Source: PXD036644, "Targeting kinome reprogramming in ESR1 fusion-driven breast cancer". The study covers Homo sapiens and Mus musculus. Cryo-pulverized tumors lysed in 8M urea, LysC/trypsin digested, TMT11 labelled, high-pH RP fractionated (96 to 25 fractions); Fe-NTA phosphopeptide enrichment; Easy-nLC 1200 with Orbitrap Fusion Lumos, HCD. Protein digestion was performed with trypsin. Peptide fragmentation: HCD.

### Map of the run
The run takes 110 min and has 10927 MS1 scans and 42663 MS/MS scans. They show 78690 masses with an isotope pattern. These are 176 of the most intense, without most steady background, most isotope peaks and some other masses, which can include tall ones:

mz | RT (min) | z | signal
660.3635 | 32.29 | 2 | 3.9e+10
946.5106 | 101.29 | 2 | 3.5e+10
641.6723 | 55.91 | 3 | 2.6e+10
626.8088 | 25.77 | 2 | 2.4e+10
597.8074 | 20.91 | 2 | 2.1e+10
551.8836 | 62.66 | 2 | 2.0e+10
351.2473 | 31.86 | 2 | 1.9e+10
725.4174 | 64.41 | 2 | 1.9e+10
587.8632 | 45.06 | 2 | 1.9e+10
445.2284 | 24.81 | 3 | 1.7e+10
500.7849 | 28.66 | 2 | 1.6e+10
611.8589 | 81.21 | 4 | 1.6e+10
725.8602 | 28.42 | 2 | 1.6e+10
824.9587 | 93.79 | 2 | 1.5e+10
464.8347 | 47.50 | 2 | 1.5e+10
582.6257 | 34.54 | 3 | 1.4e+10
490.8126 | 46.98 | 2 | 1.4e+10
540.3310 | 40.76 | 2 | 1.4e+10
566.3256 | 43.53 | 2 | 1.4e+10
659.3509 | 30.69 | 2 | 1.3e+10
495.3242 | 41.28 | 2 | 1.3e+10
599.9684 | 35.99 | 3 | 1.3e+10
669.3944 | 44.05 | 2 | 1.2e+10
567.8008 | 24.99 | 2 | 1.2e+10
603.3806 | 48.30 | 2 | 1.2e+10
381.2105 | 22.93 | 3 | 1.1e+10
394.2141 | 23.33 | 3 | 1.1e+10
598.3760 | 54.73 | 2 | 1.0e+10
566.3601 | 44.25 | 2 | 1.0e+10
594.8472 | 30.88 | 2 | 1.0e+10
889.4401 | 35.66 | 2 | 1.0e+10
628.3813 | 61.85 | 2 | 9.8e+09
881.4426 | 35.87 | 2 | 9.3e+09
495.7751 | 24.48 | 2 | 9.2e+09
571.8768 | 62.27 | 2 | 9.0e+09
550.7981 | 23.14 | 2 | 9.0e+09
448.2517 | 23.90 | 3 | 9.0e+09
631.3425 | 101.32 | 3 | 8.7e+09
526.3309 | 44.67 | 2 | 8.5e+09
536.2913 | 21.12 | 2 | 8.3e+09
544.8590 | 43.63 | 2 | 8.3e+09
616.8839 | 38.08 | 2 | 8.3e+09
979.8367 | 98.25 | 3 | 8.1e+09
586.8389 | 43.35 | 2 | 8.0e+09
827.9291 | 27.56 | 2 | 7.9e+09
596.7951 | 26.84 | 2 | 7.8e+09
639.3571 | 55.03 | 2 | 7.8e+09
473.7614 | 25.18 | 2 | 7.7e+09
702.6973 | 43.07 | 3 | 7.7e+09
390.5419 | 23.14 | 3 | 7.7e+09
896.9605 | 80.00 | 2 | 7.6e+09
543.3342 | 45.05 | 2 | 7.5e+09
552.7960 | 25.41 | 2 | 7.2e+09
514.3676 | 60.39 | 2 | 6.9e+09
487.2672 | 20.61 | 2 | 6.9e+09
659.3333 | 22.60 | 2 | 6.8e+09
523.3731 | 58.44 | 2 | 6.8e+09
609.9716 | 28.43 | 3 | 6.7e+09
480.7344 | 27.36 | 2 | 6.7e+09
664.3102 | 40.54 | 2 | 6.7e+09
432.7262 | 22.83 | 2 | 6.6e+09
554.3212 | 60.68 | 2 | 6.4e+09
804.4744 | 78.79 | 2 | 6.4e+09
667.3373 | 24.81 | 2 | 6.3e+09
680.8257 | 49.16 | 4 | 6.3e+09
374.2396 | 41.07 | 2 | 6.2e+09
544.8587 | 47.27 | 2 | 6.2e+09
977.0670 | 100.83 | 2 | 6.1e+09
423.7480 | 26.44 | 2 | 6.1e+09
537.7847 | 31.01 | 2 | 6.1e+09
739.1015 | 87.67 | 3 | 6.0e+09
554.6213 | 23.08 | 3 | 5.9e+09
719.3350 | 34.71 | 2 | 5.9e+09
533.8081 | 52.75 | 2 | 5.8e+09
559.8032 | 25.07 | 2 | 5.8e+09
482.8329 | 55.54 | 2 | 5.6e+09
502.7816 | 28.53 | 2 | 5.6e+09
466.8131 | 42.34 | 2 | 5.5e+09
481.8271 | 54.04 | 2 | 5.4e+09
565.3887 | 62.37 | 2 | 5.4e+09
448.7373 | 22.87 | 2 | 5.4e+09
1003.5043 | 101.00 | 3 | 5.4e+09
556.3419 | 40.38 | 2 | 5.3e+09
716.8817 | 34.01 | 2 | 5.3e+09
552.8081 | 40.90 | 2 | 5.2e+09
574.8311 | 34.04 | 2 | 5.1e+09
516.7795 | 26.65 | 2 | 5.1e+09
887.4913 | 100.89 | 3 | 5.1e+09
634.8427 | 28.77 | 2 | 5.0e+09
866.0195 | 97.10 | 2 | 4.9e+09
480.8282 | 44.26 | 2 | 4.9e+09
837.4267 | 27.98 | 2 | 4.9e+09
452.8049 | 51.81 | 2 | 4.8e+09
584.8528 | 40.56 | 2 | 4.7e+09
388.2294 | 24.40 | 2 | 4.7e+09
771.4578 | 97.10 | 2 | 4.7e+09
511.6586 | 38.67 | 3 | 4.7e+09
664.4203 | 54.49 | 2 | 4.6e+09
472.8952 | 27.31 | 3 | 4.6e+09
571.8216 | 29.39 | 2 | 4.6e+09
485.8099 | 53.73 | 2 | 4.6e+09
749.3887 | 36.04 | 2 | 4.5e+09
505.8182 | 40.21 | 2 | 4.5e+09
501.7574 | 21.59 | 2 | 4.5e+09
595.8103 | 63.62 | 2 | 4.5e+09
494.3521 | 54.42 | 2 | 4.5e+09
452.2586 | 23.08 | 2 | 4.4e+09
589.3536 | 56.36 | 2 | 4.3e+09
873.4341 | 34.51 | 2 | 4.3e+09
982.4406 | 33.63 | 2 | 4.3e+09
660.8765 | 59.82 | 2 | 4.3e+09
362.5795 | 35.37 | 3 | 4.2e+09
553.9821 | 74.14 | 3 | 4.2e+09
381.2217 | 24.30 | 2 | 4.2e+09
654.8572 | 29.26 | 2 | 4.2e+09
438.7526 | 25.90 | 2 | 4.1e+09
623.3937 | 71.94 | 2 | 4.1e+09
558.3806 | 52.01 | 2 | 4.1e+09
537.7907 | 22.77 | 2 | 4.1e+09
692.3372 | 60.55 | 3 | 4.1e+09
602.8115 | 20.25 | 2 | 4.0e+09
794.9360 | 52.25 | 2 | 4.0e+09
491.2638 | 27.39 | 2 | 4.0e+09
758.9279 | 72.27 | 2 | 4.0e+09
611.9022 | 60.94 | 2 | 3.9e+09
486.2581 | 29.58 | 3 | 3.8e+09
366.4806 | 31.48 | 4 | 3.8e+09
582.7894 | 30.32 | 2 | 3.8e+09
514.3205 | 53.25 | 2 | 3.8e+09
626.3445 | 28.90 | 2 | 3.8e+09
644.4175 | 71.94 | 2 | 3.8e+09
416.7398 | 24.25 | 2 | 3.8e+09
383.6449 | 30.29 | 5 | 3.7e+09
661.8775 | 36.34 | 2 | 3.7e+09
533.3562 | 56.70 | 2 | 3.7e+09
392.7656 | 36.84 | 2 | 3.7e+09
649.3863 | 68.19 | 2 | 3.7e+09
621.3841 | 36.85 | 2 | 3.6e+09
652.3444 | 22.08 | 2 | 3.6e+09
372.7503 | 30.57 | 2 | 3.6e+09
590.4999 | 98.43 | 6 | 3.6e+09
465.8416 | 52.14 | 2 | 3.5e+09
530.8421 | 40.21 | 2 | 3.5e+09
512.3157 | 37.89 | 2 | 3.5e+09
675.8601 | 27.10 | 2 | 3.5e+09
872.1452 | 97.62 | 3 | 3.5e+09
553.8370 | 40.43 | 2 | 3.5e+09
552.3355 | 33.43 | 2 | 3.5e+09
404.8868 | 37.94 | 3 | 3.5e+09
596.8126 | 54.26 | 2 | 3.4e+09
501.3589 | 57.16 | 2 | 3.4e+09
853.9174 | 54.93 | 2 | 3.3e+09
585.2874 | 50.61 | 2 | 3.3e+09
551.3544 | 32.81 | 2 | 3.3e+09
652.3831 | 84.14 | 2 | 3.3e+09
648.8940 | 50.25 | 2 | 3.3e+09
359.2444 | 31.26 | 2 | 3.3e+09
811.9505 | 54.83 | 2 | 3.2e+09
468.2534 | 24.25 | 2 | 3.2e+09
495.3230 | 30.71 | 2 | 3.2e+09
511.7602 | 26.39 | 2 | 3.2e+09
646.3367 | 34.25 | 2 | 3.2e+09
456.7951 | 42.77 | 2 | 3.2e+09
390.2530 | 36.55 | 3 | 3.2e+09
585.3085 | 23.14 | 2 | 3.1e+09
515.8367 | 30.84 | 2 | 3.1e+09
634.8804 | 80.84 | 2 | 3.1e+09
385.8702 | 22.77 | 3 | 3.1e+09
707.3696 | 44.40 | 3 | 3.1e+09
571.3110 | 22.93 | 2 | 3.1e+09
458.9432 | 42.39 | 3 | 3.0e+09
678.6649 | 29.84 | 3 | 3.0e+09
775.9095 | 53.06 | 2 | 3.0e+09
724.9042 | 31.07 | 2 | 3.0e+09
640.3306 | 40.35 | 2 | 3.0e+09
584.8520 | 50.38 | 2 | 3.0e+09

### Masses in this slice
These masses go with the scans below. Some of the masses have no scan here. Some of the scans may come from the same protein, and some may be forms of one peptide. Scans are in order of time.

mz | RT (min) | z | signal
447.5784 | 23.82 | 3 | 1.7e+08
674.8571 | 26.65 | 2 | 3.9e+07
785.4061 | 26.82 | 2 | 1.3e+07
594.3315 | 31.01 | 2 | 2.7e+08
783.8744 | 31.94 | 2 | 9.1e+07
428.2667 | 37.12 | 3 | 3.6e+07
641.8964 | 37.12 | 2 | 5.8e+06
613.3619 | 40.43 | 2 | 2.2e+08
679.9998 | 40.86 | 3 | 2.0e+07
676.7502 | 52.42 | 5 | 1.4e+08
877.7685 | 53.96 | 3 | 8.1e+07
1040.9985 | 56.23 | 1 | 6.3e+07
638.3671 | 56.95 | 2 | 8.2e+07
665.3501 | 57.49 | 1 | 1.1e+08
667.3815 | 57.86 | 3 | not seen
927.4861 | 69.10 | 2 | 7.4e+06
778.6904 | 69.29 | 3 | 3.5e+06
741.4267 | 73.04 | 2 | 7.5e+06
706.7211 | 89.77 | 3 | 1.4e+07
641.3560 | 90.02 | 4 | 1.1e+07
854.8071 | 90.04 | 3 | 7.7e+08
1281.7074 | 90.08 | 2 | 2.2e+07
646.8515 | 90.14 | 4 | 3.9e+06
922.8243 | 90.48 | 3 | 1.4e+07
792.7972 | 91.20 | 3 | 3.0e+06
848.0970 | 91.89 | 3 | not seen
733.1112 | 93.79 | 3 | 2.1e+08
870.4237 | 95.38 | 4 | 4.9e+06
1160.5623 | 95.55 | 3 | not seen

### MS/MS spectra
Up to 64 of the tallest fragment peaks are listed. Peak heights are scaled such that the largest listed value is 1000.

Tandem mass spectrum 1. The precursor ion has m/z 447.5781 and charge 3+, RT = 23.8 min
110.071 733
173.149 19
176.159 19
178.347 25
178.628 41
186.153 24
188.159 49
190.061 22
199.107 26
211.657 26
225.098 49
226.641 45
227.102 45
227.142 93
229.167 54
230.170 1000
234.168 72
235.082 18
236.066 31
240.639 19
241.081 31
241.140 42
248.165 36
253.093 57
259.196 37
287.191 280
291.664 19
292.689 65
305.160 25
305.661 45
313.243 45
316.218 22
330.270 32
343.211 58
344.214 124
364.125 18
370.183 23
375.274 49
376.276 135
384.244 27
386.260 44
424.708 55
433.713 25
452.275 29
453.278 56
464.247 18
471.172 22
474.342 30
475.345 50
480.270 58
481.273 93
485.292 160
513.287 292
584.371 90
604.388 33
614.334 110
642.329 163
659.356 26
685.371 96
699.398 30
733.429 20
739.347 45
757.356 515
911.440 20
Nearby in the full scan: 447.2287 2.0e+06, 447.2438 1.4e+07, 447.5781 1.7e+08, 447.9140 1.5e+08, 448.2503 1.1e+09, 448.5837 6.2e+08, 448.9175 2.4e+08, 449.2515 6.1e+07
Top hit: (+229.16)-GPEEDHK(+229.16)A
Posterior probability: 0.98
Source protein: Ubiquinol-cytochrome c reductase complex assembly factor 2 (UQCC2, Q9BRT2)
Peak identities:
ion	m/z
imm H	110.071
PE-CO internal	199.107
DH-CO internal	225.098
PE internal	227.102
tag ion	230.170
DH internal	253.093
a1	259.196
b1	287.191
y3^2	292.689
b2	384.244
PEED internal	471.172
a3	485.292
b3	513.287
y3	584.371
a4	614.334
b4	642.329
y4	699.398
b5-H2O	739.347
b5	757.356

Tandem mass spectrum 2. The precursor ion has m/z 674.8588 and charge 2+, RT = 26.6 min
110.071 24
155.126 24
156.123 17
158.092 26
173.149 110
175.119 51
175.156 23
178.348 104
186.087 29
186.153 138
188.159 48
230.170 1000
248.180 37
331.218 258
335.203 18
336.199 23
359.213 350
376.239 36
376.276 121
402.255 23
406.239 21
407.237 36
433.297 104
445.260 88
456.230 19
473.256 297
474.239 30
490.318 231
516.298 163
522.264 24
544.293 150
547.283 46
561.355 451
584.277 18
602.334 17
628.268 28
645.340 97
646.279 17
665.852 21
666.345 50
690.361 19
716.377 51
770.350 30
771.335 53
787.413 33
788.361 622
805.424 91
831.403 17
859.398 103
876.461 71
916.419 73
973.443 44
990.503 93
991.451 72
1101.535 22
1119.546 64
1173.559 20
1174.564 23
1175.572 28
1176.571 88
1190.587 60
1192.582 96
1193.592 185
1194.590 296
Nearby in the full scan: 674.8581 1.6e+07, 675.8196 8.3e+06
Top hit: (+229.16)-ENAEDAGGK(+229.16)
Posterior probability: 0.99
Source protein: [F-actin]-monooxygenase MICAL1 (MICAL1, Q8TDZ2)
Peak identities:
ion	m/z
NA-CO internal	158.092
NA internal	186.087
tag ion	230.170
a1	331.218
b1	359.213
y1	376.276
y2	433.297
a2	445.260
b2-NH3	456.230
b2	473.256
y3	490.318
a3	516.298
b3	544.293
y4	561.355
precursor-H2O^2	665.852
precursor-NH3^2	666.345
b5-H2O	770.350
b5-NH3	771.335
y6-H2O	787.413
b5	788.361
y6	805.424
a6	831.403
b6	859.398
y7	876.461
b7	916.419
b8	973.443
y8	990.503

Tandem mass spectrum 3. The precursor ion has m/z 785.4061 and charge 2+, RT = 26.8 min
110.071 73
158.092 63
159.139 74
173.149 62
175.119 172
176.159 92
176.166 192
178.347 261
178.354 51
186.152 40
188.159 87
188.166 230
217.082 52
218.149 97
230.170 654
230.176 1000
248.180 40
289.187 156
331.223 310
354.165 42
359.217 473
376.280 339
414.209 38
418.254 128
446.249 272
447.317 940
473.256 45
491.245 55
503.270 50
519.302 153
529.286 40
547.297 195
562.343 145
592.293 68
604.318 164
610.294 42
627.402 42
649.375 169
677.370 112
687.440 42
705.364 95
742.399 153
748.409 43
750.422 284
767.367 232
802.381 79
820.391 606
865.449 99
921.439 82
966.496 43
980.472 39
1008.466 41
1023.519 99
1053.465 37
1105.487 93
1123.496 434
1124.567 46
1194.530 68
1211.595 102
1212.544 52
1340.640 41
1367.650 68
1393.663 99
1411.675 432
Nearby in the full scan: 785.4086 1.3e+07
Top hit: (+229.16)-ESTGTDTSDAK(+229.16)
Posterior probability: 0.99
Source protein: G protein-regulated inducer of neurite outgrowth 3 (GPRIN3, Q6ZVF9)
Peak identities:
ion	m/z
TD internal	217.082
tag ion	230.170
a1	331.223
b1	359.217
y1	376.280
a2	418.254
b2	446.249
y2	447.317
a3	519.302
b3-H2O	529.286
b3	547.297
y3	562.343
b4	604.318
y4	649.375
a5	677.370
b5	705.364
y5	750.422
b6-H2O	802.381
b6	820.391
y6	865.449
b7	921.439
y7	966.496
a8	980.472
b8	1008.466
y8	1023.519
b9-H2O	1105.487
b9	1123.496
y9	1124.567
b10	1194.530
y10	1211.595

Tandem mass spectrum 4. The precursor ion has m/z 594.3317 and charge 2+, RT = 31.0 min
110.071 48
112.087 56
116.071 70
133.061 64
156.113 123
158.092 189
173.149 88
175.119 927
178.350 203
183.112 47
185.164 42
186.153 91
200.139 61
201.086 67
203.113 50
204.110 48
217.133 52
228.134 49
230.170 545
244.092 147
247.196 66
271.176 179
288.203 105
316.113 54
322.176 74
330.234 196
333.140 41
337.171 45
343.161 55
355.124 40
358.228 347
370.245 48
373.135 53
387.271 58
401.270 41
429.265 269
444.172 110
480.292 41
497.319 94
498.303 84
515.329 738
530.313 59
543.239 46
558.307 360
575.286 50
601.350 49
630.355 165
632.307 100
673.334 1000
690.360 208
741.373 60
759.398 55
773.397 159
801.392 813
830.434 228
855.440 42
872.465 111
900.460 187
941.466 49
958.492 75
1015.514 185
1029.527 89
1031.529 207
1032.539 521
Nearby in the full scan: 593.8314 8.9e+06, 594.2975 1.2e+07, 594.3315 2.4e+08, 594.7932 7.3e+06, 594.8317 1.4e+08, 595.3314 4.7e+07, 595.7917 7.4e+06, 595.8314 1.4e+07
Top hit: (+229.16)-QAEDQVLR
Posterior probability: 0.99
Source protein: [F-actin]-monooxygenase MICAL1 (MICAL1, Q8TDZ2)
Peak identities:
ion	m/z
imm R-NH3	112.087
y1-NH3	158.092
y1	175.119
QV-CO internal	200.139
AE internal	201.086
QV internal	228.134
tag ion	230.170
DQ internal	244.092
y2-NH3	271.176
y2	288.203
AED internal	316.113
a1	330.234
DQV internal	343.161
EDQ-H2O internal	355.124
b1	358.228
y3-NH3	370.245
EDQ internal	373.135
y3	387.271
a2	401.270
b2	429.265
AEDQ internal	444.172
y4-H2O	497.319
y4-NH3	498.303
y4	515.329
a3	530.313
b3	558.307
y5	630.355
b4	673.334
y6	759.398
a5	773.397
b5	801.392
y7	830.434
a6	872.465
b6	900.460

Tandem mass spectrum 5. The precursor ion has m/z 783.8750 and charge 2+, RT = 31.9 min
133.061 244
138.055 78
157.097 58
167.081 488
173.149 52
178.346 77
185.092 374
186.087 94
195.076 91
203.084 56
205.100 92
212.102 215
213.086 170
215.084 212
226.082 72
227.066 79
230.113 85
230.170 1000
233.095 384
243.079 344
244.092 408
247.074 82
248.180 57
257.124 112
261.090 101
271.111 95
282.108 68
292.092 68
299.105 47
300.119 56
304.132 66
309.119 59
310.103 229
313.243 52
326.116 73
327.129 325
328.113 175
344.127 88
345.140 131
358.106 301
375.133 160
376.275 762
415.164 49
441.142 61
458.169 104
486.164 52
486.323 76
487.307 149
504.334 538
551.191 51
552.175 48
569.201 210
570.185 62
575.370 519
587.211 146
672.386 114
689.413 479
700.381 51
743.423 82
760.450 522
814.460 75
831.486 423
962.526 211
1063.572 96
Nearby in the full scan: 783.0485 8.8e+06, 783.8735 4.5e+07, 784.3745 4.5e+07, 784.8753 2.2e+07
Top hit: EMDQTMAANAQK(+229.16)
Posterior probability: 0.99
Source protein: UMP-CMP kinase (CMPK1, P30085)
Peak identities:
ion	m/z
AN internal	186.087
MA internal	203.084
QT-H2O internal	212.102
QT internal	230.113
tag ion	230.170
a2	233.095
b2-H2O	243.079
DQ internal	244.092
MD internal	247.074
AAN internal	257.124
b2	261.090
TMA internal	304.132
DQT-H2O internal	327.129
DQT internal	345.140
b3-H2O	358.106
MDQ internal	375.133
y1	376.275
b4-H2O	486.164
y2-H2O	486.323
y2-NH3	487.307
y2	504.334
y3	575.370
b5-H2O	587.211
y4-NH3	672.386
y4	689.413
y5-NH3	743.423
y5	760.450
y6-NH3	814.460
y6	831.486
y7	962.526
y8	1063.572

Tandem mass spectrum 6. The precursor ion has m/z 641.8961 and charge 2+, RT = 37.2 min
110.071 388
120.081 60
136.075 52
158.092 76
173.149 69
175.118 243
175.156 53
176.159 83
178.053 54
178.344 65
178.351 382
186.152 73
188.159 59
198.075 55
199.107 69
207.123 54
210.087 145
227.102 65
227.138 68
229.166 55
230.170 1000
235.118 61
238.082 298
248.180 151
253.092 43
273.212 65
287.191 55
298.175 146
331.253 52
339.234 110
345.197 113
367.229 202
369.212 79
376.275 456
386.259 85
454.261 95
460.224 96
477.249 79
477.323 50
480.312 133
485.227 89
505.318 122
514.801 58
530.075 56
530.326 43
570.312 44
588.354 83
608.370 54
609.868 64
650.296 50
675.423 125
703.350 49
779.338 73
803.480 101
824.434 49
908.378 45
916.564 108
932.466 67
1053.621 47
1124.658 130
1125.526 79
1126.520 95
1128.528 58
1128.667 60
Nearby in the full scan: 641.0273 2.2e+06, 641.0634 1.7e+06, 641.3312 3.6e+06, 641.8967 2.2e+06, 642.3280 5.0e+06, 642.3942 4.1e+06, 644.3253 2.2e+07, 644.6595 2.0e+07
Top hit: (+229.16)-HIQGLEK(+229.16)
Posterior probability: 0.95
Source protein: Eukaryotic translation initiation factor 2D (EIF2D, P41214)
Peak identities:
ion	m/z
imm H	110.071
tag ion	230.170
a1	339.234
b1	367.229
y1	376.275
b6^2	454.261
b2	480.312
y2	505.318
b3	608.370
y4	675.423
y5	803.480
y6	916.564

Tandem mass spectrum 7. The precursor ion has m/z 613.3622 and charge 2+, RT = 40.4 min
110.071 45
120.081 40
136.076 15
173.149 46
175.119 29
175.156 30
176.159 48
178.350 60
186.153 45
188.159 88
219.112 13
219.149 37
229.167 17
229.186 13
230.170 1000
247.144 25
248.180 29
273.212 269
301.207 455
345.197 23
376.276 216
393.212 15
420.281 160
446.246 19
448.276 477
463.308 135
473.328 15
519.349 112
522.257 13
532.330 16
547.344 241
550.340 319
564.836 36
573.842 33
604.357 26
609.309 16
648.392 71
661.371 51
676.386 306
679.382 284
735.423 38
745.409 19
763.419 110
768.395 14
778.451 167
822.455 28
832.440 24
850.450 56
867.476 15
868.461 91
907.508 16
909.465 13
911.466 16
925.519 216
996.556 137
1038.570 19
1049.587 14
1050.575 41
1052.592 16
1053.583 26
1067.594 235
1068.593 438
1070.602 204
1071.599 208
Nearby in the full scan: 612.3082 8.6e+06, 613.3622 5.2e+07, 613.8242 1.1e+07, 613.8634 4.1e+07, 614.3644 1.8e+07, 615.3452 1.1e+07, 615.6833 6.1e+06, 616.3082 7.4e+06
Top hit: (+229.16)-AFVESSK(+229.16)
Posterior probability: 0.99
Source protein: Transcriptional repressor protein YY1 (YY1, P25490) (or a close relative)
Peak identities:
ion	m/z
imm F	120.081
FV-CO internal	219.149
tag ion	230.170
FV internal	247.144
a1	273.212
b1	301.207
y1	376.276
a2	420.281
b2	448.276
y2	463.308
a3	519.349
y3-H2O	532.330
b3	547.344
y3	550.340
precursor-H2O^2	604.357
a4	648.392
y4-H2O	661.371
b4	676.386
y4	679.382
a5	735.423
b5-H2O	745.409
b5	763.419
y5	778.451
a6	822.455
b6-H2O	832.440
b6	850.450
y6-H2O	907.508
y6	925.519

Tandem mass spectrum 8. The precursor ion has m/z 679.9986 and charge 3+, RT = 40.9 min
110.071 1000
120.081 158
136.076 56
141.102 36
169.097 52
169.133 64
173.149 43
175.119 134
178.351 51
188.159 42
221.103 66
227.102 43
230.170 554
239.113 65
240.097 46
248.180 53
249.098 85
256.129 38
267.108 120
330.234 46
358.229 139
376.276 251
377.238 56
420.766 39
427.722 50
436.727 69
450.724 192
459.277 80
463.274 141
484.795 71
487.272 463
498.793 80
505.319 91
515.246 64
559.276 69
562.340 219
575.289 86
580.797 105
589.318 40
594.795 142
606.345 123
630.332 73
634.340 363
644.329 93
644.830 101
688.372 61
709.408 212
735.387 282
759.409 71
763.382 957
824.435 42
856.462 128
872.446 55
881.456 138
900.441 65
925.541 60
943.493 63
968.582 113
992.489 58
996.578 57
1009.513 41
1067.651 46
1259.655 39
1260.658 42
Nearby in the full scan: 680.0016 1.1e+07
Top hit: (+229.16)-QEFEHEQGDFGEK(+229.16)
Posterior probability: 0.99
Source protein: Laminin subunit alpha-4 (Lama4, P97927, Mus musculus)
Peak identities:
ion	m/z
imm H	110.071
imm F	120.081
tag ion	230.170
EH-CO internal	239.113
EH-H2O internal	249.098
EH internal	267.108
a1	330.234
b1	358.229
y1	376.276
b5^2	450.724
a2	459.277
b2	487.272
y2	505.319
b6^2	515.246
y3	562.340
a3	606.345
b3	634.340
y4	709.408
a4	735.387
b4	763.382
y5	824.435
a5	872.446
y6	881.456
b5	900.441
y7-NH3	992.489
y7	1009.513

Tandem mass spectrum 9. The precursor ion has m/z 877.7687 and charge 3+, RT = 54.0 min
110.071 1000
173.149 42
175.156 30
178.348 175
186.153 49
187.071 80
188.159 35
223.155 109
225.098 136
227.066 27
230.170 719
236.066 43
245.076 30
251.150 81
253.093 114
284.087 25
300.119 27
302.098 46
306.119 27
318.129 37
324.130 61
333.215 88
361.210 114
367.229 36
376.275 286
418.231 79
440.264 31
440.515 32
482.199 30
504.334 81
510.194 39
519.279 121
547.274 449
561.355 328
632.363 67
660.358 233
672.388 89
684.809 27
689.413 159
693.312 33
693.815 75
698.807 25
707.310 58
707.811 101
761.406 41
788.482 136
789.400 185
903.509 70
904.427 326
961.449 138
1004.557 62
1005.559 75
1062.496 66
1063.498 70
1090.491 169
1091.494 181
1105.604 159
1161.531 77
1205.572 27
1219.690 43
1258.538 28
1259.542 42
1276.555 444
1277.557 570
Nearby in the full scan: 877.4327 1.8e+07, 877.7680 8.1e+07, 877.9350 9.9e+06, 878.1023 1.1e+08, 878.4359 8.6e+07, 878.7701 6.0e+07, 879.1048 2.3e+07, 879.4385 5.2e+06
Top hit: (+229.16)-MGEIEDGEADHITTDVQGQK(+229.16)
Posterior probability: 0.99
Source protein: Inositol polyphosphate 4-phosphatase type II (INPP4B, O15327)
Peak identities:
ion	m/z
imm H	110.071
GE internal	187.071
HI-CO internal	223.155
DH-CO internal	225.098
ED-H2O internal	227.066
tag ion	230.170
ED internal	245.076
HI internal	251.150
DH internal	253.093
EDG-H2O internal	284.087
TTD-H2O internal	300.119
EDG internal	302.098
TTD internal	318.129
ADH internal	324.130
a1	333.215
b1	361.210
y1	376.275
b2	418.231
y2	504.334
a3	519.279
b3	547.274
y3	561.355
a4	632.363
b4	660.358
y4-NH3	672.388
y4	689.413
b11^2	707.310
a5	761.406
y5	788.482
b5	789.400
y6	903.509
b6	904.427
b7	961.449
y7	1004.557
y7 isotope	1005.559
a8	1062.496
a8 isotope	1063.498
b8	1090.491
b8 isotope	1091.494
y8	1105.604
b9	1161.531
b10-H2O	1258.538
b10-H2O isotope	1259.542
b10	1276.555
b10 isotope	1277.557

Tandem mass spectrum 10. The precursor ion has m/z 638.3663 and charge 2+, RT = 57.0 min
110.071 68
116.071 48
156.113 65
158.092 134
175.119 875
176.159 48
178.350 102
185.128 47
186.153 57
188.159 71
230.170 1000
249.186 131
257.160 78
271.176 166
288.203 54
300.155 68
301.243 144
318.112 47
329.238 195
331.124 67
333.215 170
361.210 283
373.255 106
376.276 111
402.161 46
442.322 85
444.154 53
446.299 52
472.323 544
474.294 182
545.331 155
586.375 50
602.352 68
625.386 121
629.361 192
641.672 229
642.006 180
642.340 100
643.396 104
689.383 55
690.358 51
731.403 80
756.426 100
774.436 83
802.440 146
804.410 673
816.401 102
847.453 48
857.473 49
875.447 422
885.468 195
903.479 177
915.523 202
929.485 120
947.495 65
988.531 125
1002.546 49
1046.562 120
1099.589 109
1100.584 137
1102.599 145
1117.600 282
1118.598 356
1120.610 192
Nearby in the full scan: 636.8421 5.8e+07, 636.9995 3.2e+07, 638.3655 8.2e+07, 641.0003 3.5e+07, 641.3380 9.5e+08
Top hit: (+229.16)-MLAGSDAIIR
Posterior probability: 0.99
Source protein: Rho guanine nucleotide exchange factor 17 (ARHGEF17, Q96PE2)
Peak identities:
ion	m/z
y1-NH3	158.092
y1	175.119
LA internal	185.128
tag ion	230.170
y2-NH3	271.176
y2	288.203
DAI internal	300.155
AGSD internal	331.124
a1	333.215
b1	361.210
a2	446.299
y4	472.323
b2	474.294
b3	545.331
b4	602.352
precursor-H2O^2	629.361
b5	689.383
y7	731.403
y8	802.440
b6	804.410
a7	847.453
b7	875.447
y9	915.523
b8	988.531

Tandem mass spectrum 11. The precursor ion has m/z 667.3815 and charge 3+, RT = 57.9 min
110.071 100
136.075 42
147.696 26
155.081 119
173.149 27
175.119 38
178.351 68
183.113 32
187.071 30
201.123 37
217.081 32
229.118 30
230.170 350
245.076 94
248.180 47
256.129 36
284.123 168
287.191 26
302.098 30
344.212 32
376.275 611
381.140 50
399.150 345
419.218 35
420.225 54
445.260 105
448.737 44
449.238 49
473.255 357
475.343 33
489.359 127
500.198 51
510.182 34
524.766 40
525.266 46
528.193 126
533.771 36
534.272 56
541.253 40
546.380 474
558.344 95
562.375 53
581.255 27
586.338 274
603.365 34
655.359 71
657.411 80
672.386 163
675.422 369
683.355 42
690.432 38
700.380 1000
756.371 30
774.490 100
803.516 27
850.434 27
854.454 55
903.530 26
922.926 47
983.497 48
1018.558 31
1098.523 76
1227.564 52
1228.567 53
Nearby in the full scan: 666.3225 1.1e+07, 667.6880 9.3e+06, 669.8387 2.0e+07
Top hit: (+229.16)-IETEHGTSILQSVK(+229.16)
Posterior probability: 0.90
Source protein: Protein FAM185A (FAM185A, Q8N0U4)
Peak identities:
ion	m/z
imm H	110.071
tag ion	230.170
y1	376.275
b5^2	420.225
b6^2	448.737
b6^2 isotope	449.238
y2	475.343
b8-H2O^2	533.771
y3	562.375
y4	690.432
y5	803.516

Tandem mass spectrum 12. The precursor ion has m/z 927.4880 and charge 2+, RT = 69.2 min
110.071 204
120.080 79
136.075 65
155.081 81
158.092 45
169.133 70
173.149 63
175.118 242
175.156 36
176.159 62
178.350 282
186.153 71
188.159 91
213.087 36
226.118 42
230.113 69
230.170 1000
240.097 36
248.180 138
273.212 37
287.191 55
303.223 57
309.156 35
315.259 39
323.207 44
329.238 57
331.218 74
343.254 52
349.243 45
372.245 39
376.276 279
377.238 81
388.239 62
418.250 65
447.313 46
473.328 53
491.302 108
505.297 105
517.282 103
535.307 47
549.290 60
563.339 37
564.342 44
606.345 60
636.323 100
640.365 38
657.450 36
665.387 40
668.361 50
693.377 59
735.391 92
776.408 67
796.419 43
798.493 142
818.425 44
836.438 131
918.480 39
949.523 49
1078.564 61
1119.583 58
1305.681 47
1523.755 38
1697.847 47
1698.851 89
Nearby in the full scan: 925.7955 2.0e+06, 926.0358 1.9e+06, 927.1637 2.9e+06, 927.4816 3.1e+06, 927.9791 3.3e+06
Top hit: (+229.16)-TSMSVTLEQC(+57.02)SILR
Posterior probability: 0.99
Source protein: Inositol polyphosphate 4-phosphatase type II (INPP4B, O15327)
Peak identities:
ion	m/z
y1-NH3	158.092
y1	175.118
tag ion	230.170
a1	303.223
b1	331.218
b2	418.250
b3	549.290
b4	636.323
b5	735.391
y6	776.408
b6-H2O	818.425
b6	836.438
precursor-H2O^2	918.480
b7	949.523
b8	1078.564
y9	1119.583
y11	1305.681
y13	1523.755

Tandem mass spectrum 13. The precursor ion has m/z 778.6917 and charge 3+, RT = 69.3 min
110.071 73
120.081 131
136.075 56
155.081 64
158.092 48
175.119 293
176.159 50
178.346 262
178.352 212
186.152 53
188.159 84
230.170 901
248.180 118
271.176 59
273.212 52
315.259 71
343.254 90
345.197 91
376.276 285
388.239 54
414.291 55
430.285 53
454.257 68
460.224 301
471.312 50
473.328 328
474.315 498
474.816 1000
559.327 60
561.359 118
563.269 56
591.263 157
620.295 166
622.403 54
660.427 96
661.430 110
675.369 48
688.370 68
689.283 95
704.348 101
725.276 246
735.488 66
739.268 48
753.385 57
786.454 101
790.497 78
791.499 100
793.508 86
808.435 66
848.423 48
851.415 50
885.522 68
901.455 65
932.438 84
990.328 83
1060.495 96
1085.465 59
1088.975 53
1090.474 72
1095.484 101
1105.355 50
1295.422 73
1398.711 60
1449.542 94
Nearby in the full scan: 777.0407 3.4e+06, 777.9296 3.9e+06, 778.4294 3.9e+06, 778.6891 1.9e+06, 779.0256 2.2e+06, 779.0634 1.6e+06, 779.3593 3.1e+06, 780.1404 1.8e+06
Top hit: (+229.16)-DDMIFEDC(+57.02)GDVPSEPK(+229.16) with a sodium ion in place of a proton (+21.982 Da) (unlocalised)
Posterior probability: 0.90
Source protein: Sodium/potassium-transporting ATPase subunit beta-1 (ATP1B1, P05026)
Peak identities:
ion	m/z
imm F	120.081
tag ion	230.170
b1	345.197
y1	376.276
b2	460.224
y2	473.328
a3	563.269
b3	591.263
y9^2	620.295
b4	704.348
y5	786.454
b5	851.415
y6	885.522
b7	1095.484
b10	1449.542

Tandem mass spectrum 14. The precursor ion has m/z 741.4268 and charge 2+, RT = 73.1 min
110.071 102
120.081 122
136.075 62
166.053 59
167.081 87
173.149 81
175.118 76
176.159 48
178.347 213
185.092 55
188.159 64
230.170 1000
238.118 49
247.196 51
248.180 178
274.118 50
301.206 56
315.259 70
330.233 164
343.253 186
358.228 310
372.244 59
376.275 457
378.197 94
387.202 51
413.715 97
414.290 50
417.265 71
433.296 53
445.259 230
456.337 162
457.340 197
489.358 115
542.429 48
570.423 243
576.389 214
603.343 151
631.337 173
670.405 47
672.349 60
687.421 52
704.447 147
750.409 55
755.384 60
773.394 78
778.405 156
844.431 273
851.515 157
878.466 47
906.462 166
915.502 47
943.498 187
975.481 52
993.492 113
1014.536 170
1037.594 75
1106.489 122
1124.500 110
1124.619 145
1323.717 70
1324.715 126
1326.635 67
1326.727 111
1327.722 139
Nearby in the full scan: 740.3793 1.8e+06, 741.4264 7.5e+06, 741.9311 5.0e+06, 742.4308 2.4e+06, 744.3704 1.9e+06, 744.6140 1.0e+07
Top hit: (+229.16)-QSWFQSLK(+229.16)
Posterior probability: 0.99
Source protein: Protein FAM185A (FAM185A, Q8N0U4)
Peak identities:
ion	m/z
imm F	120.081
tag ion	230.170
a1	330.233
b1	358.228
y1	376.275
a2	417.265
b2	445.259
y2	489.358
y3	576.389
a3	603.343
b3	631.337
y4-NH3	687.421
y4	704.447
a4	750.409
b4	778.405
y5	851.515
a5	878.466
b5	906.462
b6-H2O	975.481
b6	993.492
y6	1037.594
y7	1124.619

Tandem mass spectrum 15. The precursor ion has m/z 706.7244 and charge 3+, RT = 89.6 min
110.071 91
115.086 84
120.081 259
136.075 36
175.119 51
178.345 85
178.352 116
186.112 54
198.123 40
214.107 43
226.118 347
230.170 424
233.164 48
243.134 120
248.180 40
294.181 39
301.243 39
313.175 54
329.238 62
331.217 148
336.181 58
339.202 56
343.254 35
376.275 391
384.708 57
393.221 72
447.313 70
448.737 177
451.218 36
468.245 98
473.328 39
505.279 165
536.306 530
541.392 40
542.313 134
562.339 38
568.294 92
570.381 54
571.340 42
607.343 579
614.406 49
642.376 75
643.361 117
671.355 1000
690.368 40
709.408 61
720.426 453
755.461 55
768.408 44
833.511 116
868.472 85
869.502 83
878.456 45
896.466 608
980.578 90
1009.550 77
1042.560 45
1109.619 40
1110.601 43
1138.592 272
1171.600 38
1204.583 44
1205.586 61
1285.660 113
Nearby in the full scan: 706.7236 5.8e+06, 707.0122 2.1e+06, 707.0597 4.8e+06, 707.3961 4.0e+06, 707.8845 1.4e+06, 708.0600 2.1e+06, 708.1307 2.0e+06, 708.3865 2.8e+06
Top hit: (+229.16)-TPNEPQLEFILAC(+57.02)K(+229.16)
Posterior probability: 0.99
Source protein: Inositol polyphosphate 4-phosphatase type II (INPP4B, O15327)
Peak identities:
ion	m/z
imm F	120.081
PQ-CO internal	198.123
PQ internal	226.118
tag ion	230.170
LE internal	243.134
b1	331.217
PQL internal	339.202
y1	376.275
EPQL internal	468.245
y2	536.306
b3	542.313
y3	607.343
a4	643.361
b4	671.355
y4	720.426
b5	768.408
y5	833.511
a6	868.472
b6-H2O	878.456
b6	896.466
y6	980.578
b7	1009.550
y7	1109.619
a8	1110.601
b8	1138.592
b9	1285.660

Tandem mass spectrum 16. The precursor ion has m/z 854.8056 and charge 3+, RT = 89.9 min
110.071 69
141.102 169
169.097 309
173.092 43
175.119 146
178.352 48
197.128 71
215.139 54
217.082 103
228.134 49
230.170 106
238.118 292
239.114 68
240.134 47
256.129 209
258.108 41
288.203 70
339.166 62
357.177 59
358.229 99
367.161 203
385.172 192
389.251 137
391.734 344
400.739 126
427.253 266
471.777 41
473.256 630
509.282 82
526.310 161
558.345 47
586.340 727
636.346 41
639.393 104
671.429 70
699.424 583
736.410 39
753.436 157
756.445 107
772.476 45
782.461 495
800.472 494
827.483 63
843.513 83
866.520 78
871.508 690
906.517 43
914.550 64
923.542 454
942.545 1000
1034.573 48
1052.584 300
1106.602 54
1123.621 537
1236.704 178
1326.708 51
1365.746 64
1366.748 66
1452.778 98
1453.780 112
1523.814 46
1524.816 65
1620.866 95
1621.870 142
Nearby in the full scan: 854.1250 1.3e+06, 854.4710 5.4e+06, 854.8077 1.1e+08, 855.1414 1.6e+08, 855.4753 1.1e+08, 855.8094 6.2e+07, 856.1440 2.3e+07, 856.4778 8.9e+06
Top hit: (+229.16)-QDLLTAAPASEIAEGLNLHTIR
Posterior probability: 0.99
Source protein: ADP-ribosylation factor-like protein 3 (ARL3, P36405)
Peak identities:
ion	m/z
imm H	110.071
AP-CO internal	141.102
AP internal	169.097
TA internal	173.092
y1	175.119
LT-H2O internal	197.128
LT internal	215.139
SE internal	217.082
LN internal	228.134
tag ion	230.170
PAS-H2O internal	238.118
HT internal	239.114
AAP internal	240.134
PAS internal	256.129
AEG internal	258.108
y2	288.203
b1	358.229
PASE internal	385.172
y3	389.251
b2	473.256
y4-NH3	509.282
y4	526.310
a3	558.345
b3	586.340
y5	639.393
a4	671.429
b4	699.424
y6-NH3	736.410
y6	753.436
a5	772.476
b5-H2O	782.461
b5	800.472
a6	843.513
y7	866.520
b6	871.508
y8-NH3	906.517
a7	914.550
y8	923.542
b7	942.545
y9-H2O	1034.573
y9	1052.584
y10-NH3	1106.602
y10	1123.621
y11	1236.704
b11	1326.708
y12	1365.746
y12 isotope	1366.748
y13	1452.778
y13 isotope	1453.780
y14	1523.814
y14 isotope	1524.816
y15	1620.866
b14-H2O	1621.870

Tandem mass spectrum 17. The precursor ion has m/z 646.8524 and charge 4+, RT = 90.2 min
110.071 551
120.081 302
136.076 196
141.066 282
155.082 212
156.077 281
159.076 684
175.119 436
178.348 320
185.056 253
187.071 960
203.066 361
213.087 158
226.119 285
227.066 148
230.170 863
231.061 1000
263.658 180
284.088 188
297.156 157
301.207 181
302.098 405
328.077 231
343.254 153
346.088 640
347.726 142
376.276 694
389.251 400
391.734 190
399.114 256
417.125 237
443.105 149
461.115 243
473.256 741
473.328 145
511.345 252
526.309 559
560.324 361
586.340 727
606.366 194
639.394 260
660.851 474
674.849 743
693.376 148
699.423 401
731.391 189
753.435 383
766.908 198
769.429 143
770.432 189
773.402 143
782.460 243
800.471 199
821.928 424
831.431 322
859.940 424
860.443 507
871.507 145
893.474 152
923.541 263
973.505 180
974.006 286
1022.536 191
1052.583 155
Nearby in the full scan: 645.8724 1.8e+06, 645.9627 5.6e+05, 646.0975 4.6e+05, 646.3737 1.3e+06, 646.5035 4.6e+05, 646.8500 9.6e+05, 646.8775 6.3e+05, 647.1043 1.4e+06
Relative to scan 16, this peptide measures about 21.99 Da heavier. Shared peaks include scan 16's b6, y1, y3, y4, y5, y6, y8 and y9.
Top hit: (+229.16)-QDLLTAAPASEIAEGLNLHTIR, carrying a sodium ion in place of a proton (+21.982 Da) at an undetermined site
Posterior probability: 0.90
Source protein: ADP-ribosylation factor-like protein 3 (ARL3, P36405)
Peak identities:
ion	m/z
imm H	110.071
y1	175.119
tag ion	230.170
y4^2	263.658
y3	389.251
b2	473.256
y4	526.309
b3	586.340
y5	639.394
b4	699.423
y6	753.435
y14^2	773.402
b5-H2O	782.460
b5	800.471
y15^2	821.928
b6	871.507
y8	923.541
y9	1052.583

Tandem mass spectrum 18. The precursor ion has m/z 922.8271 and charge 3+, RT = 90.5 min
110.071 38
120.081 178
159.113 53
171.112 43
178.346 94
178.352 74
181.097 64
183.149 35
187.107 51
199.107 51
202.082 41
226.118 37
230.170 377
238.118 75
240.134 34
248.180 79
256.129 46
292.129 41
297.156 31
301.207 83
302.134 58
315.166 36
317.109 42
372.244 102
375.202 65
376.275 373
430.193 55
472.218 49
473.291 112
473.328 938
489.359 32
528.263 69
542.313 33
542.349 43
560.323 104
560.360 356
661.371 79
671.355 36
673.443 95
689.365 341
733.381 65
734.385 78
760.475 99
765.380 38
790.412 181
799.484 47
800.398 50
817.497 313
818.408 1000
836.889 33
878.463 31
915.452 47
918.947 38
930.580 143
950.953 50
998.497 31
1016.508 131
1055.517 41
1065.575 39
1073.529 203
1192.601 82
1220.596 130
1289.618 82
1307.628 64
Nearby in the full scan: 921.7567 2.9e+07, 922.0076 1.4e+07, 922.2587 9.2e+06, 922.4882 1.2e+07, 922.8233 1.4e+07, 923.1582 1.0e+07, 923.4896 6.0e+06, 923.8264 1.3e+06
Top hit: (+229.16)-AATSEEPTGFSVDSNLLGSLSPK(+229.16) selected as M+1
Posterior probability: 0.98
Source protein: Rho guanine nucleotide exchange factor 17 (ARHGEF17, Q96PE2)
Peak identities:
ion	m/z
imm F	120.081
SV-CO internal	159.113
LG internal	171.112
PT-H2O internal	181.097
SV internal	187.107
PT internal	199.107
SN internal	202.082
tag ion	230.170
PTG-H2O internal	238.118
PTG internal	256.129
GFS internal	292.129
SNL-H2O internal	297.156
b1	301.207
SVD internal	302.134
SNL internal	315.166
DSN internal	317.109
b2	372.244
y1	376.275
DSNL internal	430.193
b3	473.291
y2	473.328
b4-H2O	542.313
y3-H2O	542.349
b4	560.323
y3	560.360
a5	661.371
b5-H2O	671.355
y4	673.443
b5	689.365
y5	760.475
a6	790.412
y6-H2O	799.484
b6-H2O	800.398
y6	817.497
b6	818.408
b7	915.452
y7	930.580
b8-H2O	998.497
b8	1016.508
b9-H2O	1055.517
b9	1073.529
a10	1192.601
b10	1220.596
b11-H2O	1289.618
b11	1307.628

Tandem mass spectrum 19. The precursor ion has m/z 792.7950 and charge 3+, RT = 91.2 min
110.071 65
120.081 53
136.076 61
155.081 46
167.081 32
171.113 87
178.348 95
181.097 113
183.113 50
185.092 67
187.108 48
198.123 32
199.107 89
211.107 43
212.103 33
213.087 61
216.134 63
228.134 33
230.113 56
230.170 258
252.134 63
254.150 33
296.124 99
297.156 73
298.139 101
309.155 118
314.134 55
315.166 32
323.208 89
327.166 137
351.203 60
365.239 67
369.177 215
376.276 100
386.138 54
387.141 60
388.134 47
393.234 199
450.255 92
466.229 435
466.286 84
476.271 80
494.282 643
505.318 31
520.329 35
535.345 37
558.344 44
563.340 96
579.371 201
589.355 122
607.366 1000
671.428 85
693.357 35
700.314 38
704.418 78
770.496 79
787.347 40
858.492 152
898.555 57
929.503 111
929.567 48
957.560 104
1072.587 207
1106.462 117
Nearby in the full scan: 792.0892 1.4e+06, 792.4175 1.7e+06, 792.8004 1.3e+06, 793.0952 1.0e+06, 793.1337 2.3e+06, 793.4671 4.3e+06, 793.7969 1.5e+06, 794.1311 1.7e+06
Top hit: (+229.16)-LNTLVQISVIHPVEQSLTR
Posterior probability: 0.90
Source protein: Inositol polyphosphate 4-phosphatase type II (INPP4B, O15327)
Peak identities:
ion	m/z
imm H	110.071
tag ion	230.170
b3	558.344
b4	671.428
b5	770.496
b6	898.555
y8	929.503

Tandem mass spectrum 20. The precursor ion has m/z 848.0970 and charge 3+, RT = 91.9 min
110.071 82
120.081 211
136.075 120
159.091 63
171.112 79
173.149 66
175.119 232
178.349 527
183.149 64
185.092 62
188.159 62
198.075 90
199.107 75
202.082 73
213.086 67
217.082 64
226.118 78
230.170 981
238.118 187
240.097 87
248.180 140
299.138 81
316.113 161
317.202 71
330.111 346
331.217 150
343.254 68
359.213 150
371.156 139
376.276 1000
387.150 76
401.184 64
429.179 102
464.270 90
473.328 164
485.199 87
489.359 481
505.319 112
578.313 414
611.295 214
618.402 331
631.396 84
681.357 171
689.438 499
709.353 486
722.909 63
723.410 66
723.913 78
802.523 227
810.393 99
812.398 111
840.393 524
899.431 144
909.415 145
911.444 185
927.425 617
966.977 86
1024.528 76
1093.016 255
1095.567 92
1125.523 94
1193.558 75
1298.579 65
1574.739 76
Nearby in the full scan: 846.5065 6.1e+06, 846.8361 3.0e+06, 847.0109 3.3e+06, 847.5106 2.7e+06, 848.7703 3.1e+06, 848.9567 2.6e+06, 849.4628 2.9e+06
Top hit: (+229.16)-SFNMMSPTGDNSELLAEIK(+229.16)
Posterior probability: 0.99
Source protein: Espin (ESPN, B1AK53)
Peak identities:
ion	m/z
imm F	120.081
PT-CO internal	171.112
SP internal	185.092
PT internal	199.107
NS internal	202.082
SE internal	217.082
tag ion	230.170
b1	317.202
PTGD internal	371.156
y1	376.276
b2	464.270
PTGDN internal	485.199
y2	489.359
b3	578.313
y3	618.402
a4	681.357
y4	689.438
b4	709.353
y5	802.523
a5	812.398
b5	840.393
a6	899.431
b6-H2O	909.415
b6	927.425
b8	1125.523

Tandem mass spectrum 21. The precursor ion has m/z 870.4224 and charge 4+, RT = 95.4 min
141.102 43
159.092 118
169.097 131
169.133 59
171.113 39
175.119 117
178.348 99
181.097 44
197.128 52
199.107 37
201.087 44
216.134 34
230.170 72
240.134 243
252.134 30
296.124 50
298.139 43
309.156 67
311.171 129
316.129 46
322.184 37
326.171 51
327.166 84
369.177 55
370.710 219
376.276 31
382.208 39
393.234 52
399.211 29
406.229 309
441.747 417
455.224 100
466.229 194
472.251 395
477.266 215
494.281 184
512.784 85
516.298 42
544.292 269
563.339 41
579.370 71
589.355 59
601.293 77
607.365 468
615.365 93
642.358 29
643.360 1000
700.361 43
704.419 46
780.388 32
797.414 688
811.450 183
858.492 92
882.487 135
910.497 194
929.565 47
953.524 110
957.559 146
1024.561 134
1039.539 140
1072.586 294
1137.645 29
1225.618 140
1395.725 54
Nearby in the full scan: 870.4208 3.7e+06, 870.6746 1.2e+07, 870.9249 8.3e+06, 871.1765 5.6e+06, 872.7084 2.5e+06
Top hit: (+229.16)-EGGAVPAAAALGAEADDDSADGLWELPVEPAER
Posterior probability: 0.99
Source protein: tRNA-uridine aminocarboxypropyltransferase 2 (DTWD2, Q8NBA8)
Peak identities:
ion	m/z
PA-CO internal	141.102
imm W	159.092
PA internal	169.097
VP-CO internal	169.133
AV internal	171.113
y1	175.119
VP internal	197.128
AE internal	201.087
tag ion	230.170
PAA internal	240.134
EPA internal	298.139
PAAA internal	311.171
WE internal	316.129
PVE internal	326.171
PAAAA internal	382.208
y7^2	399.211
y4-NH3	455.224
y4	472.251
a4	516.298
b4	544.292
y5	601.293
a5	615.365
b5	643.360
y6	700.361
y7-NH3	780.388
y7	797.414
b7	811.450
b8	882.487
y8	910.497
b9	953.524
b10	1024.561
y9	1039.539
b11	1137.645
y10	1225.618
y12	1395.725

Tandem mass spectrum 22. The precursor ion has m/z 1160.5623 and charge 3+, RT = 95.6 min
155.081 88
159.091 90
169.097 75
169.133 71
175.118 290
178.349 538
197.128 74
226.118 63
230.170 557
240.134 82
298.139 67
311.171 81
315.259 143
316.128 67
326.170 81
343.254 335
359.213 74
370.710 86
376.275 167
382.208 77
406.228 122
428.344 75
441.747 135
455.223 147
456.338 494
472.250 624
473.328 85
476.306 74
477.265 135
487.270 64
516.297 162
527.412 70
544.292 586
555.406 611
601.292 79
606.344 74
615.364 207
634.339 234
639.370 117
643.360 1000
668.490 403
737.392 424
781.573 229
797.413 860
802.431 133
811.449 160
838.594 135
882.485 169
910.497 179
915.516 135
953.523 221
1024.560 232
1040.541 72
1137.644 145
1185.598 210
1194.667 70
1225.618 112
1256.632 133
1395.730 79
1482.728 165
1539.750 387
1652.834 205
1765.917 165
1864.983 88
Top hit: (+229.16)-EGGAVPAAAALGAEADDDSADGLWELPVEPAER selected as M+1
Posterior probability: 0.99
Source protein: tRNA-uridine aminocarboxypropyltransferase 2 (DTWD2, Q8NBA8)
Peak identities:
ion	m/z
imm W	159.091
y1	175.118
tag ion	230.170
PAA internal	240.134
EPA internal	298.139
PAAA internal	311.171
PVE internal	326.170
b1	359.213
PAAAA internal	382.208
y4-NH3	455.223
y4	472.250
a4	516.297
b4	544.292
y5	601.292
a5	615.364
b5	643.360
y7	797.413
b7	811.449
b8	882.485
y8	910.497
b9	953.523
b10	1024.560
b11	1137.644
b12	1194.667
y10	1225.618
y12	1395.730

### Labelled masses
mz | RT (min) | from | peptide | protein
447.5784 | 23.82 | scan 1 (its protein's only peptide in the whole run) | (+229.16)-GPEEDHK(+229.16)A | UQCC2 (rests on one peptide)
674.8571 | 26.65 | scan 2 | (+229.16)-ENAEDAGGK(+229.16) | MICAL1
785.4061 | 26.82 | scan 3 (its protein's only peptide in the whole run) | (+229.16)-ESTGTDTSDAK(+229.16) | GPRIN3 (rests on one peptide)
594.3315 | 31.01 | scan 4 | (+229.16)-QAEDQVLR | MICAL1
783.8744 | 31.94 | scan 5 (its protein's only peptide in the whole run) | EMDQTMAANAQK(+229.16) | CMPK1 (rests on one peptide)
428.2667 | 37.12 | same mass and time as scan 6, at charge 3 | (+229.16)-HIQGLEK(+229.16) | EIF2D
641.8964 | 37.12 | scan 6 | (+229.16)-HIQGLEK(+229.16) | EIF2D
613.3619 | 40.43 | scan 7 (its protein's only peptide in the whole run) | (+229.16)-AFVESSK(+229.16) | YY1 (or a close relative) (rests on one peptide)
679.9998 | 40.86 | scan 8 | (+229.16)-QEFEHEQGDFGEK(+229.16) | Lama4
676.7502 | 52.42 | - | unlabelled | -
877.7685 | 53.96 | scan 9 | (+229.16)-MGEIEDGEADHITTDVQGQK(+229.16) | INPP4B
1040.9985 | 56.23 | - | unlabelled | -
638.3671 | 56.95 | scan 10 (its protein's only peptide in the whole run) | (+229.16)-MLAGSDAIIR | ARHGEF17 (rests on one peptide)
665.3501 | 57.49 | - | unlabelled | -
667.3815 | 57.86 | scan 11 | (+229.16)-IETEHGTSILQSVK(+229.16) | FAM185A
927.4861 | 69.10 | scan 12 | (+229.16)-TSMSVTLEQC(+57.02)SILR | INPP4B
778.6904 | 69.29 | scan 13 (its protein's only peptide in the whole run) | (+229.16)-DDMIFEDC(+57.02)GDVPSEPK(+229.16) plus a sodium ion in place of a proton (+21.982 Da), site not determined | ATP1B1 (rests on one peptide)
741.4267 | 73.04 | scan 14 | (+229.16)-QSWFQSLK(+229.16) | FAM185A
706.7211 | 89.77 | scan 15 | (+229.16)-TPNEPQLEFILAC(+57.02)K(+229.16) | INPP4B
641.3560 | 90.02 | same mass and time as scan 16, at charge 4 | (+229.16)-QDLLTAAPASEIAEGLNLHTIR | ARL3
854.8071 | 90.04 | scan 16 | (+229.16)-QDLLTAAPASEIAEGLNLHTIR | ARL3
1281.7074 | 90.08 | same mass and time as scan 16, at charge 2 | (+229.16)-QDLLTAAPASEIAEGLNLHTIR | ARL3
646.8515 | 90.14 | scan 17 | (+229.16)-QDLLTAAPASEIAEGLNLHTIR with a sodium ion in place of a proton (+21.982 Da) (unlocalised) | ARL3
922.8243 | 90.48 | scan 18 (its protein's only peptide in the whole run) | (+229.16)-AATSEEPTGFSVDSNLLGSLSPK(+229.16) selected as M+1 | ARHGEF17 (rests on one peptide)
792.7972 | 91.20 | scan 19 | (+229.16)-LNTLVQISVIHPVEQSLTR | INPP4B
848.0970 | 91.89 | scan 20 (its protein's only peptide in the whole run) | (+229.16)-SFNMMSPTGDNSELLAEIK(+229.16) | ESPN (rests on one peptide)
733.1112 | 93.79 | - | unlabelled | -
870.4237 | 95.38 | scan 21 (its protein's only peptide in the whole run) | (+229.16)-EGGAVPAAAALGAEADDDSADGLWELPVEPAER | DTWD2 (rests on one peptide)
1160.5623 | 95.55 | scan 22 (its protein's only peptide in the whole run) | (+229.16)-EGGAVPAAAALGAEADDDSADGLWELPVEPAER selected as M+1 | DTWD2 (rests on one peptide)

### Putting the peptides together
- Scans 2 and 4: 2 peptides of [F-actin]-monooxygenase MICAL1 (MICAL1, Q8TDZ2). These scans cover residues 649-657 and 1028-1035 of its 1067 residues.
- Scans 9, 12, 15 and 19: 4 peptides of Inositol polyphosphate 4-phosphatase type II (INPP4B, O15327). These scans cover residues 35-48, 59-77, 186-205 and 849-862 of its 924 residues.
- Scans 10 and 18: 2 peptides of Rho guanine nucleotide exchange factor 17 (ARHGEF17, Q96PE2). These scans cover residues 744-766 and 1906-1915 of its 2063 residues.
- Scans 11 and 14: 2 peptides of Protein FAM185A (FAM185A, Q8N0U4). These scans cover residues 174-187 and 382-389 of its 392 residues.